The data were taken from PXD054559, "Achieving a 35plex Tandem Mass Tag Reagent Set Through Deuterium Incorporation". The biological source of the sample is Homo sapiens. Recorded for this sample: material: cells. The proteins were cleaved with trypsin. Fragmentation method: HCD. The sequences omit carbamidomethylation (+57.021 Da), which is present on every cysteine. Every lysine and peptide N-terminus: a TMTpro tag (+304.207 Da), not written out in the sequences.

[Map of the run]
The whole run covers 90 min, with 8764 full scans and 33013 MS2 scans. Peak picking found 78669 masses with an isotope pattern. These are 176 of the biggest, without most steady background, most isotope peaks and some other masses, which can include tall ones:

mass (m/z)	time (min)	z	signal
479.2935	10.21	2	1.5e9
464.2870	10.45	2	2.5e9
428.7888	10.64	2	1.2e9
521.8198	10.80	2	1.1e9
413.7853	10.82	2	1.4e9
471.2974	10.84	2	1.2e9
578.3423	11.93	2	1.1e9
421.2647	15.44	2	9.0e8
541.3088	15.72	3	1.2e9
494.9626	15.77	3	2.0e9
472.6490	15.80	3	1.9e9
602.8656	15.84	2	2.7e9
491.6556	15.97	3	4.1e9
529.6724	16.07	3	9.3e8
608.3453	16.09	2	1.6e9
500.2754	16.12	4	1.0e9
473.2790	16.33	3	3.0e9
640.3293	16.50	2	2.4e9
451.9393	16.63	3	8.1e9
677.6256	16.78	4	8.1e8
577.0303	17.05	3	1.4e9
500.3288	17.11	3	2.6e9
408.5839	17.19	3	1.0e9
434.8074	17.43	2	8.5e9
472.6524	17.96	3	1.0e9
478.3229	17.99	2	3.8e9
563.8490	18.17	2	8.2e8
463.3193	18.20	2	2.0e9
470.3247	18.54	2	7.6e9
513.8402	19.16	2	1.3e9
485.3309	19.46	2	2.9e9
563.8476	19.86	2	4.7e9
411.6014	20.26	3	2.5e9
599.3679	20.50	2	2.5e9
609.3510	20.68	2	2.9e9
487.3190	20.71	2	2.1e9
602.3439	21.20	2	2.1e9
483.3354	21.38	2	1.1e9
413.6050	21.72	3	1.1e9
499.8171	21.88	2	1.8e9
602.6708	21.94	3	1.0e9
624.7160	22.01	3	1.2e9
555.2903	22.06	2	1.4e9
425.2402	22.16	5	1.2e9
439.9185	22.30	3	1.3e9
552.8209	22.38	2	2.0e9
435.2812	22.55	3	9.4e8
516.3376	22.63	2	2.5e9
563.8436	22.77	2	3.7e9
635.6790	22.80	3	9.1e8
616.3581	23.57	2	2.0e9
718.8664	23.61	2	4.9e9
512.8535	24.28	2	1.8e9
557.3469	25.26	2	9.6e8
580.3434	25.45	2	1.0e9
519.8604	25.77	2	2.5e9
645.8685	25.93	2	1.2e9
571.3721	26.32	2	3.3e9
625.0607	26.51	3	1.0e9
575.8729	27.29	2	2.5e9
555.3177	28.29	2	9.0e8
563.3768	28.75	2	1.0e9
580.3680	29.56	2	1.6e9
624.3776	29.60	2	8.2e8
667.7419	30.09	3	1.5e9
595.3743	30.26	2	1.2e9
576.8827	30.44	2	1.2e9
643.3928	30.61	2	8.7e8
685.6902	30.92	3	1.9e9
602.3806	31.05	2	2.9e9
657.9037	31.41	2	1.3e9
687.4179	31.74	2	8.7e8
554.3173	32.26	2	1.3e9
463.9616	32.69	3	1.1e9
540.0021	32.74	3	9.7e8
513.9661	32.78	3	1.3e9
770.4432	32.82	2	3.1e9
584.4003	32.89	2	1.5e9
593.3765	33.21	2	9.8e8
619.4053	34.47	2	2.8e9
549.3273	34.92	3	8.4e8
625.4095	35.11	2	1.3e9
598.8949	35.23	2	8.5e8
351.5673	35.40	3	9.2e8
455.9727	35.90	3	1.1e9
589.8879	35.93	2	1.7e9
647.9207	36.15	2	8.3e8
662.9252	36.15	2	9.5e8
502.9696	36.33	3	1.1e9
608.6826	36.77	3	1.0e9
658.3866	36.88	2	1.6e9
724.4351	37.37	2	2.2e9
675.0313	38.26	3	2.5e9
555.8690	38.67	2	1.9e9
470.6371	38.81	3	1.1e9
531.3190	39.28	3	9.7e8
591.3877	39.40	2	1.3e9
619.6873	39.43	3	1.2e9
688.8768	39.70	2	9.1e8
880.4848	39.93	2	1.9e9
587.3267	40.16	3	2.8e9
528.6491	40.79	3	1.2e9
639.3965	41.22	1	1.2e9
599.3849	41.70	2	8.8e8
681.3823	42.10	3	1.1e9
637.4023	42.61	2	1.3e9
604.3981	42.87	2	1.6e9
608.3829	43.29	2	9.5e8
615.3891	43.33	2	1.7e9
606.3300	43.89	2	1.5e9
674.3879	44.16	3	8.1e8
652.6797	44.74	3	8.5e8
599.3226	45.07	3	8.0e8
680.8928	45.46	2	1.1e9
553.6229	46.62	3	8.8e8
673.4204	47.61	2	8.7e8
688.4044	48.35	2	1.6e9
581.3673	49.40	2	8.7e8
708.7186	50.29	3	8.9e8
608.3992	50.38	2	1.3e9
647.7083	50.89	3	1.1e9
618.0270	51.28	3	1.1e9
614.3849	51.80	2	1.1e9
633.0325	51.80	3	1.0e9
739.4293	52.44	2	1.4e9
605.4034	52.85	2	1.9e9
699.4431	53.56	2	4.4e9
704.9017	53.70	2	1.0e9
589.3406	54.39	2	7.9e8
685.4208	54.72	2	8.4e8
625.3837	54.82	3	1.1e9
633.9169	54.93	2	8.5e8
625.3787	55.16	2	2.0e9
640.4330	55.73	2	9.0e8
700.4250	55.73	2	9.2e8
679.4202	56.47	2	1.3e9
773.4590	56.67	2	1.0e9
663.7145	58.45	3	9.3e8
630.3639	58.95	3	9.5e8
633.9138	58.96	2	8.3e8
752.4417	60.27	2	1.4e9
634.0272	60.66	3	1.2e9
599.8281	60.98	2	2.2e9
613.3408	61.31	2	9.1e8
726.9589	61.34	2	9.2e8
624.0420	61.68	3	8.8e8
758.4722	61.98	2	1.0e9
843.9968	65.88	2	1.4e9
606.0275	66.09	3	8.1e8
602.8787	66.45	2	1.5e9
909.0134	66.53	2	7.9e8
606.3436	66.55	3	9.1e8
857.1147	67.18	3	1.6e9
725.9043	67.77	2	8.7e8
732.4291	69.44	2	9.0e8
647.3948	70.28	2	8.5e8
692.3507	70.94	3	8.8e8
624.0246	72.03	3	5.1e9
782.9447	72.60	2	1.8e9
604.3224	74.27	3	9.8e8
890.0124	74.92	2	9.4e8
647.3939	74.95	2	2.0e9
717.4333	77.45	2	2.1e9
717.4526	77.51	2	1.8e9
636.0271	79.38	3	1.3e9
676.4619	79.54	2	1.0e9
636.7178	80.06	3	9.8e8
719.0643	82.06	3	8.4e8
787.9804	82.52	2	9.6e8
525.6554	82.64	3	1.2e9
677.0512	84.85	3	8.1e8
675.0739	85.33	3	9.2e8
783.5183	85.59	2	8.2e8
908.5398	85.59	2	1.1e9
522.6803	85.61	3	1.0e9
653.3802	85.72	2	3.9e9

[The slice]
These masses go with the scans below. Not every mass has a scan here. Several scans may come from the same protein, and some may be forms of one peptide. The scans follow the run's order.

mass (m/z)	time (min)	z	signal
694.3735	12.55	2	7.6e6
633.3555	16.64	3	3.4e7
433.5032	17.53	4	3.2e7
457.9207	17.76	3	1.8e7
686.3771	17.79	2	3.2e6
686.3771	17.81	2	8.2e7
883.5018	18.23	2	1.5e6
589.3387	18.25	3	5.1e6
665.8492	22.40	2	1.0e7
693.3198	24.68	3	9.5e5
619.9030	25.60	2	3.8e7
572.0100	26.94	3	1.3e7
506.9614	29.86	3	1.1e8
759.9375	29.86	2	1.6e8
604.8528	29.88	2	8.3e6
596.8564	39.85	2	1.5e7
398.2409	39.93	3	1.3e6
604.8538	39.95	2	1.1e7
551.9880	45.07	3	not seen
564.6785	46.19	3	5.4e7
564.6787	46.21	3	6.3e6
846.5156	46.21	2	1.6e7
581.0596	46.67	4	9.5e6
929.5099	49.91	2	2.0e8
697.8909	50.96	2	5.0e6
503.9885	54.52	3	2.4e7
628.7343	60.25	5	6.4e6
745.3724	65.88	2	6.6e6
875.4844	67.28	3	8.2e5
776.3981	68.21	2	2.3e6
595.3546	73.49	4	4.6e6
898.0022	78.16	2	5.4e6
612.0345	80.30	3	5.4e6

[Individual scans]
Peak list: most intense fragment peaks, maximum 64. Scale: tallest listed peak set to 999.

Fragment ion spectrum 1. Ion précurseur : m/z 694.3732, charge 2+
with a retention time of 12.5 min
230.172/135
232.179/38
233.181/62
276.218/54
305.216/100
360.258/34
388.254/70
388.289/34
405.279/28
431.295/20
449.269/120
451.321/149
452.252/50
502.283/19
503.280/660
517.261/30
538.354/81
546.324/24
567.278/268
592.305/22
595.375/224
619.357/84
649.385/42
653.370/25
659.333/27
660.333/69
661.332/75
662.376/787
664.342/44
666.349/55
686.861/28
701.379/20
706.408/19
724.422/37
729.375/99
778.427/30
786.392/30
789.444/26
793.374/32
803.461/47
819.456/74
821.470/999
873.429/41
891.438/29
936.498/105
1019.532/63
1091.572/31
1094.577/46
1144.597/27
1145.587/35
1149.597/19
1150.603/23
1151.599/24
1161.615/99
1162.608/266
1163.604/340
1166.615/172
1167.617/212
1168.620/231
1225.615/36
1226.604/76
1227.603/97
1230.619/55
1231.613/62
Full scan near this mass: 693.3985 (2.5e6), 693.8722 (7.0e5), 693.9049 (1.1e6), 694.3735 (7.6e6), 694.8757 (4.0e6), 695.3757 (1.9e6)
Top hit: M[Oxidation]DPEGSK
Confidence: 0.99
Protein: Glyoxalase domain-containing protein 4 (GLOD4, Q9HC38)
Assigned peaks: 305.216 is whole tag, 451.321 is y1, 452.252 is b1, 503.280 is b2-CH4SO, 538.354 is y2, 567.278 is b2, 595.375 is y3, 662.376 is precursor-CH4SO++, 706.408 is y4-H2O, 724.422 is y4, 729.375 is b4-CH4SO, 786.392 is b5-CH4SO, 793.374 is b4, 803.461 is y5-H2O, 821.470 is y5, 873.429 is b6-CH4SO, 936.498 is y6

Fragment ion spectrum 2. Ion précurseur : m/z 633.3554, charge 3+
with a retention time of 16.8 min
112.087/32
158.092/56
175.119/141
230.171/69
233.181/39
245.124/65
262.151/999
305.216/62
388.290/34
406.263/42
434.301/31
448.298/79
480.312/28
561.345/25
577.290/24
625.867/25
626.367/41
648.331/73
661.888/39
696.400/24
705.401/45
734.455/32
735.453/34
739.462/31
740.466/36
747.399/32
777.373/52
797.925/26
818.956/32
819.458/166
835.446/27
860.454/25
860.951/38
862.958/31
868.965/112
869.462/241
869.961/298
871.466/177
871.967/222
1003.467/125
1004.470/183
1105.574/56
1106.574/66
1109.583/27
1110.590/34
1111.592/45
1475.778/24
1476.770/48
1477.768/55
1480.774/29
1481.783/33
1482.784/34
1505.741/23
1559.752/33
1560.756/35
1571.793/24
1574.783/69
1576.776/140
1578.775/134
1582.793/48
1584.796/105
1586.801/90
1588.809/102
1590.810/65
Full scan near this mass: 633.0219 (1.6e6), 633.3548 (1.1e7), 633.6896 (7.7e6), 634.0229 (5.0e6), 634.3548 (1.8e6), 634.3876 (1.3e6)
Top hit: TGKPEEASLDSR
Confidence: 0.99
Protein: Replication termination factor 2 (RTF2, Q9BY42)
Assigned peaks: 112.087 is immonium R-NH3, 158.092 is y1-NH3, 175.119 is y1, 245.124 is y2-NH3, 262.151 is y2, 305.216 is whole tag, 406.263 is b1, 448.298 is b3++, 561.345 is b5++, 577.290 is y5, 625.867 is b6++, 648.331 is y6, 777.373 is y7, 818.956 is b10++, 1003.467 is y9, 1475.778 is y11-NH3

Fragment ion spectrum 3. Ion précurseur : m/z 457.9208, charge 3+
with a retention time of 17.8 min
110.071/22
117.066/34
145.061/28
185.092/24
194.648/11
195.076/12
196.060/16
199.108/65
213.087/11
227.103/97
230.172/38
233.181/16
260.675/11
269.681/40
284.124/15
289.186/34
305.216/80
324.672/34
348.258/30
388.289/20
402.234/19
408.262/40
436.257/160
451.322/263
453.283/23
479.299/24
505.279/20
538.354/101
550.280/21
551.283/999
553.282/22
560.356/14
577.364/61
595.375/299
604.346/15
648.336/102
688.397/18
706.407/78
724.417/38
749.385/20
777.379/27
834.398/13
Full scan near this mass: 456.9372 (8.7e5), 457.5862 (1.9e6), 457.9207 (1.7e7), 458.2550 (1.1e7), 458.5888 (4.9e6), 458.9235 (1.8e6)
Compared with scan 1, this peptide measures about 15.99 Da lighter. The peaks in common include that scan's y1, y2, y3 and y4. Moved by the same mass: that scan's b1 to 436.257, b2 to 551.283, b4 to 777.379.
Top hit: MDPEGSK
Confidence: 0.99
Protein: Glyoxalase domain-containing protein 4 (GLOD4, Q9HC38)
Assigned peaks: 117.066 is int GS-CO, 145.061 is int GS, 185.092 is int DP-CO, 199.108 is int PE-CO, 213.087 is int DP, 227.103 is int PE, 260.675 is y2-H2O++, 269.681 is y2++, 284.124 is int PEG, 289.186 is y3-H2O++, 305.216 is whole tag, 402.234 is y5-H2O++, 408.262 is a1, 436.257 is b1, 451.322 is y1, 538.354 is y2, 551.283 is b2, 577.364 is y3-H2O, 595.375 is y3, 648.336 is b3, 706.407 is y4-H2O, 724.417 is y4, 749.385 is a4, 777.379 is b4, 834.398 is b5

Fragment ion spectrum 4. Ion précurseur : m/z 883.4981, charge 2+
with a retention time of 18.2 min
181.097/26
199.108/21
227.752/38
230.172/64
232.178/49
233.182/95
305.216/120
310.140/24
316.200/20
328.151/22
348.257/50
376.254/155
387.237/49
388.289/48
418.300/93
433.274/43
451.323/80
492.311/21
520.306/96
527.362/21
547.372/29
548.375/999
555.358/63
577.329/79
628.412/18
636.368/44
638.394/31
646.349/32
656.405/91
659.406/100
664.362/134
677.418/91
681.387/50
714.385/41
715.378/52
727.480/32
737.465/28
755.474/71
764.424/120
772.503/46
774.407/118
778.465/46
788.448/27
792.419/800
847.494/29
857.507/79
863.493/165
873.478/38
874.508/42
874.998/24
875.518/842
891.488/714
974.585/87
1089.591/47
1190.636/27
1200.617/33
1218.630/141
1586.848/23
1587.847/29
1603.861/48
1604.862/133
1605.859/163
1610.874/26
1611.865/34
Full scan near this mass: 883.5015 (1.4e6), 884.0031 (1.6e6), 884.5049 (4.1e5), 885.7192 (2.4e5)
Top hit: AGSGSQVPTEPK
Confidence: 0.99
Protein: Syndecan-4 (SDC4, P31431)
Assigned peaks: 181.097 is int PT-H2O, 199.108 is int PT, 305.216 is whole tag, 310.140 is int PTE-H2O, 328.151 is int PTE, 348.257 is a1, 376.254 is b1, 433.274 is b2, 451.323 is y1, 492.311 is a3, 520.306 is b3, 548.375 is y2, 577.329 is b4, 636.368 is a5, 646.349 is b5-H2O, 659.406 is y3-H2O, 664.362 is b5, 677.418 is y3, 764.424 is a6, 774.407 is b6-H2O, 778.465 is y4, 792.419 is b6, 857.507 is y5-H2O, 863.493 is a7, 873.478 is b7-H2O, 874.998 is precursor-NH3++, 875.518 is y5, 891.488 is b7, 974.585 is y6, 1089.591 is b9, 1190.636 is a10, 1200.617 is b10-H2O, 1218.630 is b10

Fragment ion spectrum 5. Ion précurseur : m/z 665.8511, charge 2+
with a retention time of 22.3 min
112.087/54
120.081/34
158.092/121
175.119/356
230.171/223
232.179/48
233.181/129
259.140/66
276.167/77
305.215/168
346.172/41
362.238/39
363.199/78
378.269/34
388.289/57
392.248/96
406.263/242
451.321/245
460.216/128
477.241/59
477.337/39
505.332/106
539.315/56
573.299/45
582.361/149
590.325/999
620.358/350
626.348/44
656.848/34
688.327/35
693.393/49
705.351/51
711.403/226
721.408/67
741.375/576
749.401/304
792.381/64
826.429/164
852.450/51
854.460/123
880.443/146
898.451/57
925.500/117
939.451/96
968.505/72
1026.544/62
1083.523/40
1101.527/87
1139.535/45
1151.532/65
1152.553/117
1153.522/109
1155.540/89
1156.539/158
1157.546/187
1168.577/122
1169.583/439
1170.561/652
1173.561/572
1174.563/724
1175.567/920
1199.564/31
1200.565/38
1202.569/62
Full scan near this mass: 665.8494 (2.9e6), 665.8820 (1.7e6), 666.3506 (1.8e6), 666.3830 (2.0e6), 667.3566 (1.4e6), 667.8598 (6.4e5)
Top hit: SFSDLNSTR
Confidence: 0.99
Protein: Emerin (EMD, P50402)
Assigned peaks: 112.087 is immonium R-NH3, 120.081 is immonium F, 158.092 is y1-NH3, 175.119 is y1, 259.140 is y2-NH3, 276.167 is y2, 305.215 is whole tag, 346.172 is y3-NH3, 363.199 is y3, 392.248 is b1, 460.216 is y4-NH3, 477.241 is y4, 539.315 is b2, 573.299 is y5-NH3, 590.325 is y5, 626.348 is b3, 656.848 is precursor-H2O++, 688.327 is y6-NH3, 705.351 is y6, 741.375 is b4, 792.381 is y7, 854.460 is b5, 939.451 is y8, 968.505 is b6

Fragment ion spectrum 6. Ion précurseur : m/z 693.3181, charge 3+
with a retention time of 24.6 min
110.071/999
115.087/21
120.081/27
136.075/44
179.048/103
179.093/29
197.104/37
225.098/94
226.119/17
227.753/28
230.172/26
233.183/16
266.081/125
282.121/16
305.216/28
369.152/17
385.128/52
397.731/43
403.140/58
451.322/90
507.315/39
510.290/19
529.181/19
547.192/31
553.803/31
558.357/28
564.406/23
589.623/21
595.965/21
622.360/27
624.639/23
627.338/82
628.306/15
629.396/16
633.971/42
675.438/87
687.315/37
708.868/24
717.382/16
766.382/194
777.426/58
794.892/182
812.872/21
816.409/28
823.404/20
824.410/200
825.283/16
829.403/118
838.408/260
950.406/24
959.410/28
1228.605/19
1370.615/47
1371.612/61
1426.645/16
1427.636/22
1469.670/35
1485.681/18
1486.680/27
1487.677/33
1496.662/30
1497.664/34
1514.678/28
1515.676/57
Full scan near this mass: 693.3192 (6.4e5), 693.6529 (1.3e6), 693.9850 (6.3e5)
Top hit: TTMRPQSFYDGSHSC
Confidence: 0.99
Protein: S-methyl-5'-thioadenosine phosphorylase (MTAP, Q13126)
Assigned peaks: 110.071 is immonium H, 120.081 is immonium F, 136.075 is immonium Y, 179.048 is y1, 197.104 is int SH-CO, 225.098 is int SH, 226.119 is int PQ, 266.081 is y2, 282.121 is int GSH, 305.216 is whole tag, 369.152 is int GSHS, 385.128 is y3-H2O, 397.731 is b4++, 403.140 is y3, 507.315 is b2, 510.290 is b6++, 529.181 is y5-H2O, 547.192 is y5, 553.803 is b7++, 627.338 is b8++, 687.315 is precursor-H2O+++, 708.868 is b9++, 766.382 is b10++, 777.426 is b4-NH3, 794.892 is b11++, 825.283 is y7, 829.403 is b12-H2O++, 838.408 is b12++

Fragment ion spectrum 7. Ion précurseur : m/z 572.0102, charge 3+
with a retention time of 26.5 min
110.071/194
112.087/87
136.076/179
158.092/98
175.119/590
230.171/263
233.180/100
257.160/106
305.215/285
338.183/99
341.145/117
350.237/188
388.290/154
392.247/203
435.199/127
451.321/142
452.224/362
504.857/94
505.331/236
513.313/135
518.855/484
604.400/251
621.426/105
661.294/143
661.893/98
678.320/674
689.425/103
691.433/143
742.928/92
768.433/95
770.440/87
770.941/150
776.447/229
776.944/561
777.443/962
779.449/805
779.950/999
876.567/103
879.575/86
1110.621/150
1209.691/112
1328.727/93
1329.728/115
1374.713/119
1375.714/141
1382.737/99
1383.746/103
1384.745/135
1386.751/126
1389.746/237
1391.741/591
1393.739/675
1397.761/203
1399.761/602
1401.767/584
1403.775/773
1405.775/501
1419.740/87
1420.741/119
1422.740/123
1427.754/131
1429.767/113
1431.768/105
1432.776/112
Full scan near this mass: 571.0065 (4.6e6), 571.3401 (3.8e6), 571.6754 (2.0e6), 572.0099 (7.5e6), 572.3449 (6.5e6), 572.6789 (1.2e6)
Top hit: SLVKPENYR
Confidence: 0.99
Protein: von Hippel-Lindau disease tumor suppressor (VHL, P40337)
Assigned peaks: 112.087 is immonium R-NH3, 136.076 is immonium Y, 158.092 is y1-NH3, 175.119 is y1, 305.215 is whole tag, 338.183 is y2, 341.145 is int PEN, 392.247 is b1, 435.199 is y3-NH3, 452.224 is y3, 505.331 is b2, 518.855 is b4++, 604.400 is b3, 661.294 is y5-NH3, 661.893 is y8++, 678.320 is y5, 1110.621 is y6, 1209.691 is y7

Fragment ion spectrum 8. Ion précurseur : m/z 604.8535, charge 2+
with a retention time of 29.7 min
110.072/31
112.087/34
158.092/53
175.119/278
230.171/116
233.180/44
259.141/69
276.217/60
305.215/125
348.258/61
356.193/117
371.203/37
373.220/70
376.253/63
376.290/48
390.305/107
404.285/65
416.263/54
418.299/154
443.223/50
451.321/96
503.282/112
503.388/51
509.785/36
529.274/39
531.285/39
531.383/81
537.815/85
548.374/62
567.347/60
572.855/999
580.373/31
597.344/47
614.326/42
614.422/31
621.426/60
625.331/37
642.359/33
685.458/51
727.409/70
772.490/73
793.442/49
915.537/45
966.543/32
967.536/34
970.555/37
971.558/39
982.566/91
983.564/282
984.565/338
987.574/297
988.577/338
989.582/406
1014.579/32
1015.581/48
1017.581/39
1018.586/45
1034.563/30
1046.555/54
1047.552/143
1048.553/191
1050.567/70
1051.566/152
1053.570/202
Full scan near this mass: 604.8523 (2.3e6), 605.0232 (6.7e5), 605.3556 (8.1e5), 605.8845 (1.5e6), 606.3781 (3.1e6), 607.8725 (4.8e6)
Top hit: LLM[Oxidation]ASPTR
Confidence: 0.99
Protein: Importin-4 (IPO4, Q8TEX9)
Assigned peaks: 112.087 is immonium R-NH3, 158.092 is y1-NH3, 175.119 is y1, 259.141 is y2-NH3, 305.215 is whole tag, 356.193 is y3-NH3, 373.220 is y3, 390.305 is a1, 418.299 is b1, 443.223 is y4-NH3, 503.388 is a2, 531.285 is y5, 531.383 is b2, 572.855 is precursor-CH4SO++, 614.326 is y6-CH4SO, 614.422 is b3-CH4SO, 685.458 is b4-CH4SO, 727.409 is y7-CH4SO, 772.490 is b5-CH4SO, 915.537 is b6-H2O

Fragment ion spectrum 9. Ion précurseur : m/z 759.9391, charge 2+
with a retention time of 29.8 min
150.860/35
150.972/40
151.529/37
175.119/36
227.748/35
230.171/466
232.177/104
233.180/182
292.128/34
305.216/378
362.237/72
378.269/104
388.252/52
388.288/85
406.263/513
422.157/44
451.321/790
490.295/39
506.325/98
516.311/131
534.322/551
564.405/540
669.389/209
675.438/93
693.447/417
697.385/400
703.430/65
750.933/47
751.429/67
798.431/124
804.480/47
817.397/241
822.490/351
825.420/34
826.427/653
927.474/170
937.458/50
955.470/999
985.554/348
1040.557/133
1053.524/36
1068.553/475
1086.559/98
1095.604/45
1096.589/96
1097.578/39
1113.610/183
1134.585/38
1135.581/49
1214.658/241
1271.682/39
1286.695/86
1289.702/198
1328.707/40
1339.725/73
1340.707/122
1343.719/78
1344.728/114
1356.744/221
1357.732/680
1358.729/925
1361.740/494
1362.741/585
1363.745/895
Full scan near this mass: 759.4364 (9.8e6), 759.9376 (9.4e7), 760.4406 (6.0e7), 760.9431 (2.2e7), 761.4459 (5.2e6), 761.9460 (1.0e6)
Top hit: TQYEELK
Confidence: 0.99
Protein: Nucleoprotein TPR (TPR, P12270)
Assigned peaks: 292.128 is int QY, 305.216 is whole tag, 378.269 is a1, 406.263 is b1, 422.157 is int YEE, 451.321 is y1, 506.325 is a2, 516.311 is b2-H2O, 534.322 is b2, 564.405 is y2, 669.389 is a3, 675.438 is y3-H2O, 693.447 is y3, 697.385 is b3, 750.933 is precursor-H2O++, 751.429 is precursor-NH3++, 798.431 is a4, 804.480 is y4-H2O, 822.490 is y4, 826.427 is b4, 927.474 is a5, 937.458 is b5-H2O, 955.470 is b5, 985.554 is y5, 1040.557 is a6, 1068.553 is b6, 1095.604 is y6-H2O, 1096.589 is y6-NH3, 1113.610 is y6

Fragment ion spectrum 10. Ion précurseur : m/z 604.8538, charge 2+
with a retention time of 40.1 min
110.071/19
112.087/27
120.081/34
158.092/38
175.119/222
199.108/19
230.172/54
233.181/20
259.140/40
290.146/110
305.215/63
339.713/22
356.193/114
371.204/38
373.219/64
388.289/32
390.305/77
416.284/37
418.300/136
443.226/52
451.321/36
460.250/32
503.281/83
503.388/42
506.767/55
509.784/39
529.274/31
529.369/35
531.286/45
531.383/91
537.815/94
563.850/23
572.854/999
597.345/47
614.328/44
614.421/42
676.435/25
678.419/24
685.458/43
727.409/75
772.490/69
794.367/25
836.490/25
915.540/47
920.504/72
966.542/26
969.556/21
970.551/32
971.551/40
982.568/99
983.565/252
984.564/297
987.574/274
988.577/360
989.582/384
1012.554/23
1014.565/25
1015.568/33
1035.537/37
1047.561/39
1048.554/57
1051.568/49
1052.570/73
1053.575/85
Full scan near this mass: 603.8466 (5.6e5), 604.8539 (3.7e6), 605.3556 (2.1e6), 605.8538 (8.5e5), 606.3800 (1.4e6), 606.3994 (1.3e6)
The same precursor as scan 8, but 10 min later. Shared peaks include scan 8's b1, b2, y1, y3 and y5.
Top hit: LLM[Oxidation]ASPTR
Confidence: 0.99
Protein: Importin-4 (IPO4, Q8TEX9)
Assigned peaks: 112.087 is immonium R-NH3, 158.092 is y1-NH3, 175.119 is y1, 259.140 is y2-NH3, 305.215 is whole tag, 356.193 is y3-NH3, 373.219 is y3, 390.305 is a1, 418.300 is b1, 443.226 is y4-NH3, 460.250 is y4, 503.388 is a2, 531.286 is y5, 531.383 is b2, 572.854 is precursor-CH4SO++, 614.328 is y6-CH4SO, 614.421 is b3-CH4SO, 678.419 is b3, 685.458 is b4-CH4SO, 727.409 is y7-CH4SO, 772.490 is b5-CH4SO, 836.490 is b5, 915.540 is b6-H2O

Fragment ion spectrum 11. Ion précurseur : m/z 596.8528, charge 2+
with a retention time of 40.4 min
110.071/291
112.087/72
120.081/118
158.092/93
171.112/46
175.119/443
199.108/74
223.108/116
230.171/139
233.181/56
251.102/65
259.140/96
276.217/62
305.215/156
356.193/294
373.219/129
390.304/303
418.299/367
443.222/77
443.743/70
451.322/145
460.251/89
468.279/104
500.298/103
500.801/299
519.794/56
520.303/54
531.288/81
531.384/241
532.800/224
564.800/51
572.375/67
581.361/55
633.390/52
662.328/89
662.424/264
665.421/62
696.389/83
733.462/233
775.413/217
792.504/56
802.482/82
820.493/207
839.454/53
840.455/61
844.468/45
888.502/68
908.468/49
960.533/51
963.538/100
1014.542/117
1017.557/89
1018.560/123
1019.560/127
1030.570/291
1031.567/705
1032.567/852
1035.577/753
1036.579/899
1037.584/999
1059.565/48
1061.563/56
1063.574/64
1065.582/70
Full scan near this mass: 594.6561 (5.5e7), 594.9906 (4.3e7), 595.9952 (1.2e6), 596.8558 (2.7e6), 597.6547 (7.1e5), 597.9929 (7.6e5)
Against scan 8, this peptide measures about 16.00 Da lighter. Shared peaks include that scan's b1, b2, y1, y3 and y5.
Top hit: LLMASPTR
Confidence: 0.90
Protein: Importin-4 (IPO4, Q8TEX9)
Assigned peaks: 112.087 is immonium R-NH3, 158.092 is y1-NH3, 175.119 is y1, 259.140 is y2-NH3, 305.215 is whole tag, 356.193 is y3-NH3, 373.219 is y3, 390.304 is a1, 418.299 is b1, 443.222 is y4-NH3, 460.251 is y4, 531.288 is y5, 531.384 is b2, 662.328 is y6, 662.424 is b3, 733.462 is b4, 775.413 is y7, 802.482 is b5-H2O, 820.493 is b5

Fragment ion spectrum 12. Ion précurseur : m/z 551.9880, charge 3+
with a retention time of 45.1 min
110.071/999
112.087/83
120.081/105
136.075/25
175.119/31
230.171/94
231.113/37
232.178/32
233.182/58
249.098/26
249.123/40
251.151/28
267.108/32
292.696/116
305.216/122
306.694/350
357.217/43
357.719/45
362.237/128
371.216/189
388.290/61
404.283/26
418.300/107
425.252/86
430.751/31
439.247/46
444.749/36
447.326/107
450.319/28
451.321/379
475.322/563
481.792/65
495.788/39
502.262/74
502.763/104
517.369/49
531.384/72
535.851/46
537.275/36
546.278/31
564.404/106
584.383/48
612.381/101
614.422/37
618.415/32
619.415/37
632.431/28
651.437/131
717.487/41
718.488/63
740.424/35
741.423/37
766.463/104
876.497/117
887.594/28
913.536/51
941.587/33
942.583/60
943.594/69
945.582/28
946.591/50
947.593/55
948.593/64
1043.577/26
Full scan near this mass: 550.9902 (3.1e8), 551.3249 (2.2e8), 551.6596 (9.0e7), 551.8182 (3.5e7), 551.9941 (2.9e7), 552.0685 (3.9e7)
Top hit: GLHEFDSLK
Confidence: 0.99
Protein: Phosphatidylinositol 4,5-bisphosphate 3-kinase catalytic subunit beta isoform (PIK3CB, P42338)
Assigned peaks: 110.071 is immonium H, 120.081 is immonium F, 249.098 is int HE-H2O, 251.151 is int LH, 267.108 is int HE, 305.216 is whole tag, 306.694 is b3++, 362.237 is b1, 371.216 is b4++, 444.749 is b5++, 447.326 is a2, 451.321 is y1, 475.322 is b2, 502.262 is b6++, 564.404 is y2, 584.383 is a3, 612.381 is b3, 651.437 is y3, 741.423 is b4, 766.463 is y4, 913.536 is y5

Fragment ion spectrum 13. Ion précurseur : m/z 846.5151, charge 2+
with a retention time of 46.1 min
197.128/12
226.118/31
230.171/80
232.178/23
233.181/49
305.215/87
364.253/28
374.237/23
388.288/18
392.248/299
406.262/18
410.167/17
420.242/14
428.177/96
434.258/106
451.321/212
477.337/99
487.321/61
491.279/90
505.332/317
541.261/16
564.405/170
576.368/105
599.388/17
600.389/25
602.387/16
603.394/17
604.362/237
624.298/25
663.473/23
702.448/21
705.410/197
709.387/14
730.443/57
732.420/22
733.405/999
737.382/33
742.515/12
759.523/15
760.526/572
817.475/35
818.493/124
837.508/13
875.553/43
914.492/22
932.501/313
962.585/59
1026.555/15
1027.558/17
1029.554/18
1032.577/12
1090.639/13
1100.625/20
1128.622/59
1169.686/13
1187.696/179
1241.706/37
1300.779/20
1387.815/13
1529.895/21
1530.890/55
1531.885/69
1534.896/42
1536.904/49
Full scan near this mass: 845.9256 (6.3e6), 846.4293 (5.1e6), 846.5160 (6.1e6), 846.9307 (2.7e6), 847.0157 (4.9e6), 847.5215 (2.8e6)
Top hit: SLPQSDPVLK
Confidence: 0.99
Protein: Glyoxalase domain-containing protein 4 (GLOD4, Q9HC38)
Assigned peaks: 197.128 is int PV, 226.118 is int PQ, 305.215 is whole tag, 364.253 is a1, 392.248 is b1, 428.177 is int PQSD, 451.321 is y1, 477.337 is a2, 487.321 is b2-H2O, 505.332 is b2, 564.405 is y2, 602.387 is b3, 624.298 is int PQSDPV, 663.473 is y3, 702.448 is a4, 730.443 is b4, 742.515 is y4-H2O, 760.526 is y4, 817.475 is b5, 837.508 is precursor-H2O++, 875.553 is y5, 914.492 is b6-H2O, 932.501 is b6, 962.585 is y6, 1029.554 is b7, 1090.639 is y7, 1100.625 is a8, 1128.622 is b8, 1169.686 is y8-H2O, 1187.696 is y8, 1241.706 is b9, 1300.779 is y9

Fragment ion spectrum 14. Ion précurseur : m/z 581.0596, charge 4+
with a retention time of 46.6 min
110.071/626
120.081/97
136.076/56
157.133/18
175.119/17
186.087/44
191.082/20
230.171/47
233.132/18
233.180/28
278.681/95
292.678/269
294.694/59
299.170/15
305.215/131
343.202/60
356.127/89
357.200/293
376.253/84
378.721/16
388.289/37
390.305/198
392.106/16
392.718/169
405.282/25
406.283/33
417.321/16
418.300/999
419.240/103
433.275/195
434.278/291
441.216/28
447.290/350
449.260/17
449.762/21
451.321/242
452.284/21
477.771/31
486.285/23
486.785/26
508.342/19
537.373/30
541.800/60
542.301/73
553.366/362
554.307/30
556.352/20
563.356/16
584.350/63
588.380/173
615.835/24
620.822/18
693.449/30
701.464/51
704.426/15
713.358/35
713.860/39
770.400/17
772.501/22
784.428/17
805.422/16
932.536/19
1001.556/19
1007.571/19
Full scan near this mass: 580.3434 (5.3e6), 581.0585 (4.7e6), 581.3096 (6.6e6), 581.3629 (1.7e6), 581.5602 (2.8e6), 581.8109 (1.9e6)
Top hit: AAHEALGQFCCALHK
Confidence: 0.99
Protein: Importin-4 (IPO4, Q8TEX9)
Assigned peaks: 110.071 is immonium H, 120.081 is immonium F, 186.087 is int GQ, 292.678 is b3++, 294.694 is y2++, 299.170 is int LGQ, 305.215 is whole tag, 357.200 is b4++, 376.253 is b1, 392.106 is int CCA, 392.718 is b5++, 447.290 is b2, 449.260 is b6++, 451.321 is y1, 477.771 is b7++, 541.800 is b8++, 542.301 is b8++ isotope, 556.352 is a3, 584.350 is b3, 588.380 is y2, 701.464 is y3, 772.501 is y4, 784.428 is b5, 932.536 is y5

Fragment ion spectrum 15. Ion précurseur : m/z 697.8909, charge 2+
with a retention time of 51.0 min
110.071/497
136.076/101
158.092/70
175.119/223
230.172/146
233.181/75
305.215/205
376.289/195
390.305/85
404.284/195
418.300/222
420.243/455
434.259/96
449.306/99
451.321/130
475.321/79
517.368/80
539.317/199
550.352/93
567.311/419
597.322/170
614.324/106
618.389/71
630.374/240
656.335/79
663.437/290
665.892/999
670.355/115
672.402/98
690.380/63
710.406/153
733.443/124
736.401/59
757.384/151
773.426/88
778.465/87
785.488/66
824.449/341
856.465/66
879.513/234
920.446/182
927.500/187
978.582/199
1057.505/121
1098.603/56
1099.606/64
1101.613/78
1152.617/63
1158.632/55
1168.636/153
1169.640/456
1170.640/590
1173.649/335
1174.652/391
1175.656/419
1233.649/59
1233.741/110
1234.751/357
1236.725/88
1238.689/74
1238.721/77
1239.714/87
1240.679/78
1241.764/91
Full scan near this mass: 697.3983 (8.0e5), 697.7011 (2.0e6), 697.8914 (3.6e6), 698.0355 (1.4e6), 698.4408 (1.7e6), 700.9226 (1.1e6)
Top hit: VAM[Oxidation]NILNSGR
Confidence: 0.90
Protein: Complex I assembly factor ACAD9, mitochondrial (ACAD9, Q9H845)
Assigned peaks: 158.092 is y1-NH3, 175.119 is y1, 305.215 is whole tag, 376.289 is a1, 404.284 is b1, 475.321 is b2, 665.892 is precursor-CH4SO++, 672.402 is b4-CH4SO, 736.401 is b4, 773.426 is y7, 785.488 is b5-CH4SO, 856.465 is y8-CH4SO, 927.500 is y9-CH4SO

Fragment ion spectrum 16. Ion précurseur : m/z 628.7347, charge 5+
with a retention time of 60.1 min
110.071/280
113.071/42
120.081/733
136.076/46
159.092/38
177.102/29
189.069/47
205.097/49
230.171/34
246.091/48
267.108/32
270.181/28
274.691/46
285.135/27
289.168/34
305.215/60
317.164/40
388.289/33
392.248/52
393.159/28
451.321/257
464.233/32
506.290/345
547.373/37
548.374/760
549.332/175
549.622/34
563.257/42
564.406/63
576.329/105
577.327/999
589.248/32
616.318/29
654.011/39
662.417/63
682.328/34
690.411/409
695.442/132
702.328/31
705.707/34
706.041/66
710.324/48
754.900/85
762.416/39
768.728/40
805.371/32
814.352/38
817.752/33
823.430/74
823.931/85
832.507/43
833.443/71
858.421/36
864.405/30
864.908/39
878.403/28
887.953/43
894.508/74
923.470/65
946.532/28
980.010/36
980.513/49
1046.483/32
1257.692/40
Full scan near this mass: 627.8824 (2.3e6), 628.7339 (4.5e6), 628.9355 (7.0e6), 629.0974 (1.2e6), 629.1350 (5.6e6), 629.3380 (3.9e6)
Top hit: SNAIFGMGVLAEHGGHPAQEHFPK
Confidence: 0.99
Protein: Importin-4 (IPO4, Q8TEX9)
Assigned peaks: 110.071 is immonium H, 120.081 is immonium F, 177.102 is int FG-CO, 189.069 is int GM, 205.097 is int FG, 246.091 is int GMG, 267.108 is int EH, 270.181 is int GVL, 274.691 is y2++, 285.135 is int HF, 305.215 is whole tag, 392.248 is b1, 393.159 is int FGMG, 451.321 is y1, 506.290 is b2, 548.374 is y2, 549.332 is a3, 563.257 is int PAQEH, 577.327 is b3, 662.417 is a4, 690.411 is b4, 695.442 is y3, 705.707 is y17+++, 706.041 is y17+++ isotope, 710.324 is int PAQEHF, 754.900 is y11++, 823.430 is y12++, 823.931 is y12++ isotope, 832.507 is y4, 887.953 is y13++, 894.508 is b6, 923.470 is y14++, 980.010 is y15++, 980.513 is y15++ isotope, 1257.692 is y8

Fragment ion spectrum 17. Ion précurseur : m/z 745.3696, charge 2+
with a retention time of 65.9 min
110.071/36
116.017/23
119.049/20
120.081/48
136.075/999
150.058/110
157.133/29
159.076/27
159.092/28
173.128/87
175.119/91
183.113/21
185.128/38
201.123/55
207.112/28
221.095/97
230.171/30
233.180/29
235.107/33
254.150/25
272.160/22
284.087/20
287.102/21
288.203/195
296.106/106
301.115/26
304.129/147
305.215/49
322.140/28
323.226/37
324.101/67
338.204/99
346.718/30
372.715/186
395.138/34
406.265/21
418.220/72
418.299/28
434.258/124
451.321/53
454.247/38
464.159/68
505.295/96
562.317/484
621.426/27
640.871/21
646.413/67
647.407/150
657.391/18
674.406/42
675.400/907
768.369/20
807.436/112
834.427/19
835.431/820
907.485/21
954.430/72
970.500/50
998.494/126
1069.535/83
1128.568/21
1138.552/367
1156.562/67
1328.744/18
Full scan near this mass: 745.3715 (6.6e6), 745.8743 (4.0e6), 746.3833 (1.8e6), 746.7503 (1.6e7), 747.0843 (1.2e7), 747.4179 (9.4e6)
Top hit: EAGICYASIAM
Confidence: 0.99
Protein: S-methyl-5'-thioadenosine phosphorylase (MTAP, Q13126)
Assigned peaks: 136.075 is immonium Y, 150.058 is y1, 157.133 is int IA-CO, 159.076 is int AS, 173.128 is int SI-CO, 183.113 is int SI-H2O, 185.128 is int IA, 201.123 is int SI, 207.112 is int YA-CO, 221.095 is y2, 235.107 is int YA, 254.150 is int ASI-H2O, 272.160 is int ASI, 296.106 is int CY-CO, 304.129 is int YAS-H2O, 305.215 is whole tag, 322.140 is int YAS, 324.101 is int CY, 395.138 is int CYA, 406.265 is a1, 434.258 is b1, 505.295 is b2, 562.317 is b3, 647.407 is a4, 657.391 is b4-H2O, 675.400 is b4, 807.436 is a5, 835.431 is b5, 970.500 is a6, 998.494 is b6, 1069.535 is b7, 1128.568 is a8, 1138.552 is b8-H2O, 1156.562 is b8

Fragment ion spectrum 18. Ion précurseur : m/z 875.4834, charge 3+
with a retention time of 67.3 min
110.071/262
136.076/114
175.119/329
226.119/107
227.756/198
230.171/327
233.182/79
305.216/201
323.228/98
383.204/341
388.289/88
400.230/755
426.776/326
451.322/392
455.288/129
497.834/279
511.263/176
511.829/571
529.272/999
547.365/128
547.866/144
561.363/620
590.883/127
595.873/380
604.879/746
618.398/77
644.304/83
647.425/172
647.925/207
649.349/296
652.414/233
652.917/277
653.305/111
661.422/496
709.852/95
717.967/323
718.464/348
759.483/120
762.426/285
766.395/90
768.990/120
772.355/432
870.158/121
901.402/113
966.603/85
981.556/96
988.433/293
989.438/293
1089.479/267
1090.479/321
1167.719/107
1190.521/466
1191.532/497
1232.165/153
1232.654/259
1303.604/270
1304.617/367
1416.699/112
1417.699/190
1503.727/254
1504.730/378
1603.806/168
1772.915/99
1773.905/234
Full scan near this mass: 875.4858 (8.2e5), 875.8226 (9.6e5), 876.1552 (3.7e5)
Top hit: KDGLVSLLTTSEGADEPQR
Confidence: 0.99
Protein: Galactokinase (GALK1, P51570)
Assigned peaks: 175.119 is y1, 226.119 is int PQ, 305.216 is whole tag, 383.204 is y3-NH3, 400.230 is y3, 426.776 is b2++, 455.288 is b3++, 511.263 is y4-H2O, 511.829 is b4++, 529.272 is y4, 561.363 is b5++, 595.873 is b6-H2O++, 604.879 is b6++, 644.304 is y5, 652.414 is b7-H2O++, 652.917 is b7-H2O++ isotope, 661.422 is b7++, 717.967 is b8++, 718.464 is b8++ isotope, 759.483 is b9-H2O++, 772.355 is y7, 901.402 is y8, 988.433 is y9, 989.438 is y9 isotope, 1089.479 is y10, 1090.479 is y10 isotope, 1190.521 is y11, 1191.532 is y11 isotope, 1303.604 is y12, 1304.617 is y12 isotope, 1416.699 is y13, 1417.699 is y13 isotope, 1503.727 is y14, 1504.730 is y14 isotope, 1772.915 is y17

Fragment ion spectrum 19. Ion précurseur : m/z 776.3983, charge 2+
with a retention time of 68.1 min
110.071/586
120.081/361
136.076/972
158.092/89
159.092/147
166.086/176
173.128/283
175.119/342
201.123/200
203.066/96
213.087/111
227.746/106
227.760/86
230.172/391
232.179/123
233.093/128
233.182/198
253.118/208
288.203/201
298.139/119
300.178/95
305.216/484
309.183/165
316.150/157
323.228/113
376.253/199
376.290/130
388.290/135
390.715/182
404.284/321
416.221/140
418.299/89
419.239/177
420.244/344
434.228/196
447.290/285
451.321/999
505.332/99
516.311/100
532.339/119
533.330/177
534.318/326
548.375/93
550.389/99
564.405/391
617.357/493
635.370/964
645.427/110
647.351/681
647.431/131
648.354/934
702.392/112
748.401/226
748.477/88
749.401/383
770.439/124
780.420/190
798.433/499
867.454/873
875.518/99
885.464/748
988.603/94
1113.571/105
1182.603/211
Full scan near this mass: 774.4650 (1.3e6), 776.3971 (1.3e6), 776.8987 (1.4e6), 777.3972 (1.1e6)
Top hit: AASTYSIDSVSF
Confidence: 0.99
Protein: Lysosome-associated membrane glycoprotein 2 (LAMP2, P13473)
Assigned peaks: 120.081 is immonium F, 136.076 is immonium Y, 166.086 is y1, 253.118 is y2, 298.139 is int SID-H2O, 305.216 is whole tag, 316.150 is int SID, 376.253 is b1, 447.290 is b2, 516.311 is b3-H2O, 534.318 is b3, 617.357 is b4-H2O, 635.370 is b4, 770.439 is a5, 780.420 is b5-H2O, 798.433 is b5, 867.454 is b6-H2O, 885.464 is b6, 1113.571 is b8, 1182.603 is b9-H2O

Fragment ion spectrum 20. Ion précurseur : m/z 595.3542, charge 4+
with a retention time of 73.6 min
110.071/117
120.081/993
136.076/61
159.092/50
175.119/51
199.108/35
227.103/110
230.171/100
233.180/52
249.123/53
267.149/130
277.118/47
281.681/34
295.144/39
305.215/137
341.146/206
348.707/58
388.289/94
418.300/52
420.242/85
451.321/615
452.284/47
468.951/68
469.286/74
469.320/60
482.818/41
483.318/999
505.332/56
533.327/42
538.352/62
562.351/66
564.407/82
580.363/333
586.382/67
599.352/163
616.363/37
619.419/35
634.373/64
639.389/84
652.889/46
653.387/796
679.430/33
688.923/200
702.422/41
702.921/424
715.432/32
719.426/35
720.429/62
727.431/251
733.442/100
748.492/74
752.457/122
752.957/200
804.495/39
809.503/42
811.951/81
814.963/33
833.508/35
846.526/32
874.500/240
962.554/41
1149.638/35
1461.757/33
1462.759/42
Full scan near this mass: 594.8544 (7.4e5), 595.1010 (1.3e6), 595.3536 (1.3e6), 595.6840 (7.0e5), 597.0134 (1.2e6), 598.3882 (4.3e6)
Top hit: DLKPENVVFFEK isolated at M+1
Confidence: 0.99
Protein: SNF-related serine/threonine-protein kinase (SNRK, Q9NRH2)
Assigned peaks: 120.081 is immonium F, 199.108 is int PE-CO, 227.103 is int PE, 249.123 is int FE-CO, 267.149 is int FF-CO, 277.118 is int FE, 281.681 is y2-H2O++, 295.144 is int FF, 305.215 is whole tag, 341.146 is int PEN, 420.242 is b1, 451.321 is y1, 483.318 is b3++, 505.332 is a2, 533.327 is b2, 562.351 is y2-H2O, 580.363 is y2, 653.387 is b6++, 702.921 is b7++, 727.431 is y3, 752.457 is b8++, 752.957 is b8++ isotope, 874.500 is y4

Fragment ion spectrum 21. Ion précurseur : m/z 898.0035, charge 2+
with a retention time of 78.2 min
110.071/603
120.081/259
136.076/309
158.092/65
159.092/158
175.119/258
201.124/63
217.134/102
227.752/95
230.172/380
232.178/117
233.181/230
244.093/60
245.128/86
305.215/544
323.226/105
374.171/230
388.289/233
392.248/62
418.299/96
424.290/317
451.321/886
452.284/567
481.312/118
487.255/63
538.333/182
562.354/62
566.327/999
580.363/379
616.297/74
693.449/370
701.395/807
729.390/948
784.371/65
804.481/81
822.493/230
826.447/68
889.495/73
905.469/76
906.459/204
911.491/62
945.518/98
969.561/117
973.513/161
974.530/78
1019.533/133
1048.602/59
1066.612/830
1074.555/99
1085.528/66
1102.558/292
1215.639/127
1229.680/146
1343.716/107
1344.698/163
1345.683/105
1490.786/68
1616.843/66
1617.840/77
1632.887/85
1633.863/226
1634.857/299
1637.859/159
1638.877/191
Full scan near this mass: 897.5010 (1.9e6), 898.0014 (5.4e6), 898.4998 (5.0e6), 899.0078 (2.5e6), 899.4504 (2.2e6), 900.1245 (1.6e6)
Top hit: FNYPFELEK
Confidence: 0.99
Protein: tRNA (cytosine(34)-C(5))-methyltransferase, mitochondrial (NSUN3, Q9H649)
Assigned peaks: 120.081 is immonium F, 136.076 is immonium Y, 217.134 is int PF-CO, 245.128 is int PF, 305.215 is whole tag, 374.171 is int PFE, 424.290 is a1, 451.321 is y1, 452.284 is b1, 487.255 is int PFEL, 538.333 is a2, 562.354 is y2-H2O, 566.327 is b2, 580.363 is y2, 616.297 is int PFELE, 693.449 is y3, 701.395 is a3, 729.390 is b3, 804.481 is y4-H2O, 822.493 is y4, 826.447 is b4, 889.495 is precursor-NH3++, 945.518 is a5, 969.561 is y5, 973.513 is b5, 1048.602 is y6-H2O, 1066.612 is y6, 1074.555 is a6, 1085.528 is b6-NH3, 1102.558 is b6, 1215.639 is b7, 1229.680 is y7, 1343.716 is y8

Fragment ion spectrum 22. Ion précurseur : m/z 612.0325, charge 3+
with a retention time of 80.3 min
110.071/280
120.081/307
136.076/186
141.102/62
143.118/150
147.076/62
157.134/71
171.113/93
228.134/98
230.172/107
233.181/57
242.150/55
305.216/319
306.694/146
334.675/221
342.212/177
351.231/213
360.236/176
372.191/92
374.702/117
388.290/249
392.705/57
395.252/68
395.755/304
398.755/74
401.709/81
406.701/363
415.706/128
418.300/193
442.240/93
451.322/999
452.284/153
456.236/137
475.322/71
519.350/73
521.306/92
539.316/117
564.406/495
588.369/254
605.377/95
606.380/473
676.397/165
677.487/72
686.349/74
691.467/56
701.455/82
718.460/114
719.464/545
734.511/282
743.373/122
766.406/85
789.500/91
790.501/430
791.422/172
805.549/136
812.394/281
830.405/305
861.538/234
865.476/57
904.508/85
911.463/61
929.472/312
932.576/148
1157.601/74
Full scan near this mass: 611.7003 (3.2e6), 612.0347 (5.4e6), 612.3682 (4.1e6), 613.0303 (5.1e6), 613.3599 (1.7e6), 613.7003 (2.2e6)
Top hit: FSM[Oxidation]GSVVAGLLK isolated at M+1
Confidence: 0.99
Protein: Complex I assembly factor ACAD9, mitochondrial (ACAD9, Q9H845)
Assigned peaks: 120.081 is immonium F, 228.134 is int VAG, 242.150 is int AGL, 305.216 is whole tag, 451.322 is y1, 452.284 is b1, 521.306 is b2-H2O, 539.316 is b2, 564.406 is y2, 677.487 is y3, 686.349 is b3, 734.511 is y4, 743.373 is b4, 766.406 is b5-CH4SO, 805.549 is y5, 812.394 is b5-H2O, 830.405 is b5, 865.476 is b6-CH4SO, 911.463 is b6-H2O, 929.472 is b6

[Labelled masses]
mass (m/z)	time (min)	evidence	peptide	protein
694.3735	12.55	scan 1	M[Oxidation]DPEGSK	GLOD4
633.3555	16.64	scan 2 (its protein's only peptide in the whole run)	TGKPEEASLDSR	RTF2 (rests on one peptide)
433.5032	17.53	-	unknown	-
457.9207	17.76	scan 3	MDPEGSK	GLOD4
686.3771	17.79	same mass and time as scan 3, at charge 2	MDPEGSK	GLOD4
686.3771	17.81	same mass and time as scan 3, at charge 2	MDPEGSK	GLOD4
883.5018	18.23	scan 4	AGSGSQVPTEPK	SDC4
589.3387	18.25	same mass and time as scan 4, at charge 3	AGSGSQVPTEPK	SDC4
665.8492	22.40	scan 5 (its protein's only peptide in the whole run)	SFSDLNSTR	EMD (rests on one peptide)
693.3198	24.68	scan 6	TTMRPQSFYDGSHSC	MTAP
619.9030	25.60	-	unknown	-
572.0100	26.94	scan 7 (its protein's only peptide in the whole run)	SLVKPENYR	VHL (rests on one peptide)
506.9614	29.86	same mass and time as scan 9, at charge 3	TQYEELK	TPR
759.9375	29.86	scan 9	TQYEELK	TPR
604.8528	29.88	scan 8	LLM[Oxidation]ASPTR	IPO4
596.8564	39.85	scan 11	LLMASPTR	IPO4
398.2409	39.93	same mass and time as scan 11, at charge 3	LLMASPTR	IPO4
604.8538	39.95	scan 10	LLM[Oxidation]ASPTR	IPO4
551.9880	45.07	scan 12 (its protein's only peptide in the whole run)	GLHEFDSLK	PIK3CB (rests on one peptide)
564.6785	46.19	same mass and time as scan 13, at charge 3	SLPQSDPVLK	GLOD4
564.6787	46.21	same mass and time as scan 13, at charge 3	SLPQSDPVLK	GLOD4
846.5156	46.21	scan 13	SLPQSDPVLK	GLOD4
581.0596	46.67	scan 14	AAHEALGQFCCALHK	IPO4
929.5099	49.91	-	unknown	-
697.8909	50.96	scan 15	VAM[Oxidation]NILNSGR	ACAD9
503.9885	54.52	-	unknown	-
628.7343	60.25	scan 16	SNAIFGMGVLAEHGGHPAQEHFPK	IPO4
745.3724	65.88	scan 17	EAGICYASIAM	MTAP
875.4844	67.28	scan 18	KDGLVSLLTTSEGADEPQR	GALK1
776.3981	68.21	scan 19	AASTYSIDSVSF	LAMP2
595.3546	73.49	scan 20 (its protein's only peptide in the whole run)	DLKPENVVFFEK isolated at M+1	SNRK (rests on one peptide)
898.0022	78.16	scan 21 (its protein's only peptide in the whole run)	FNYPFELEK	NSUN3 (rests on one peptide)
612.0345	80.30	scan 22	FSM[Oxidation]GSVVAGLLK isolated at M+1	ACAD9

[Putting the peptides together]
- Scans 1, 3 and 13: 2 peptides of Glyoxalase domain-containing protein 4 (GLOD4, Q9HC38). These scans cover residues 146-155 and 282-288 of its 313 residues.
- Scans 6 and 17: 2 peptides of S-methyl-5'-thioadenosine phosphorylase (MTAP, Q13126). These scans cover residues 117-131 and 207-217 of its 283 residues.
- Scans 8, 10, 11, 14 and 16: 3 peptides of Importin-4 (IPO4, Q8TEX9). These scans cover residues 716-730, 917-940 and 968-975 of its 1081 residues.
- Scans 15 and 22: 2 peptides of Complex I assembly factor ACAD9, mitochondrial (ACAD9, Q9H845). These scans cover residues 295-316 of its 621 residues.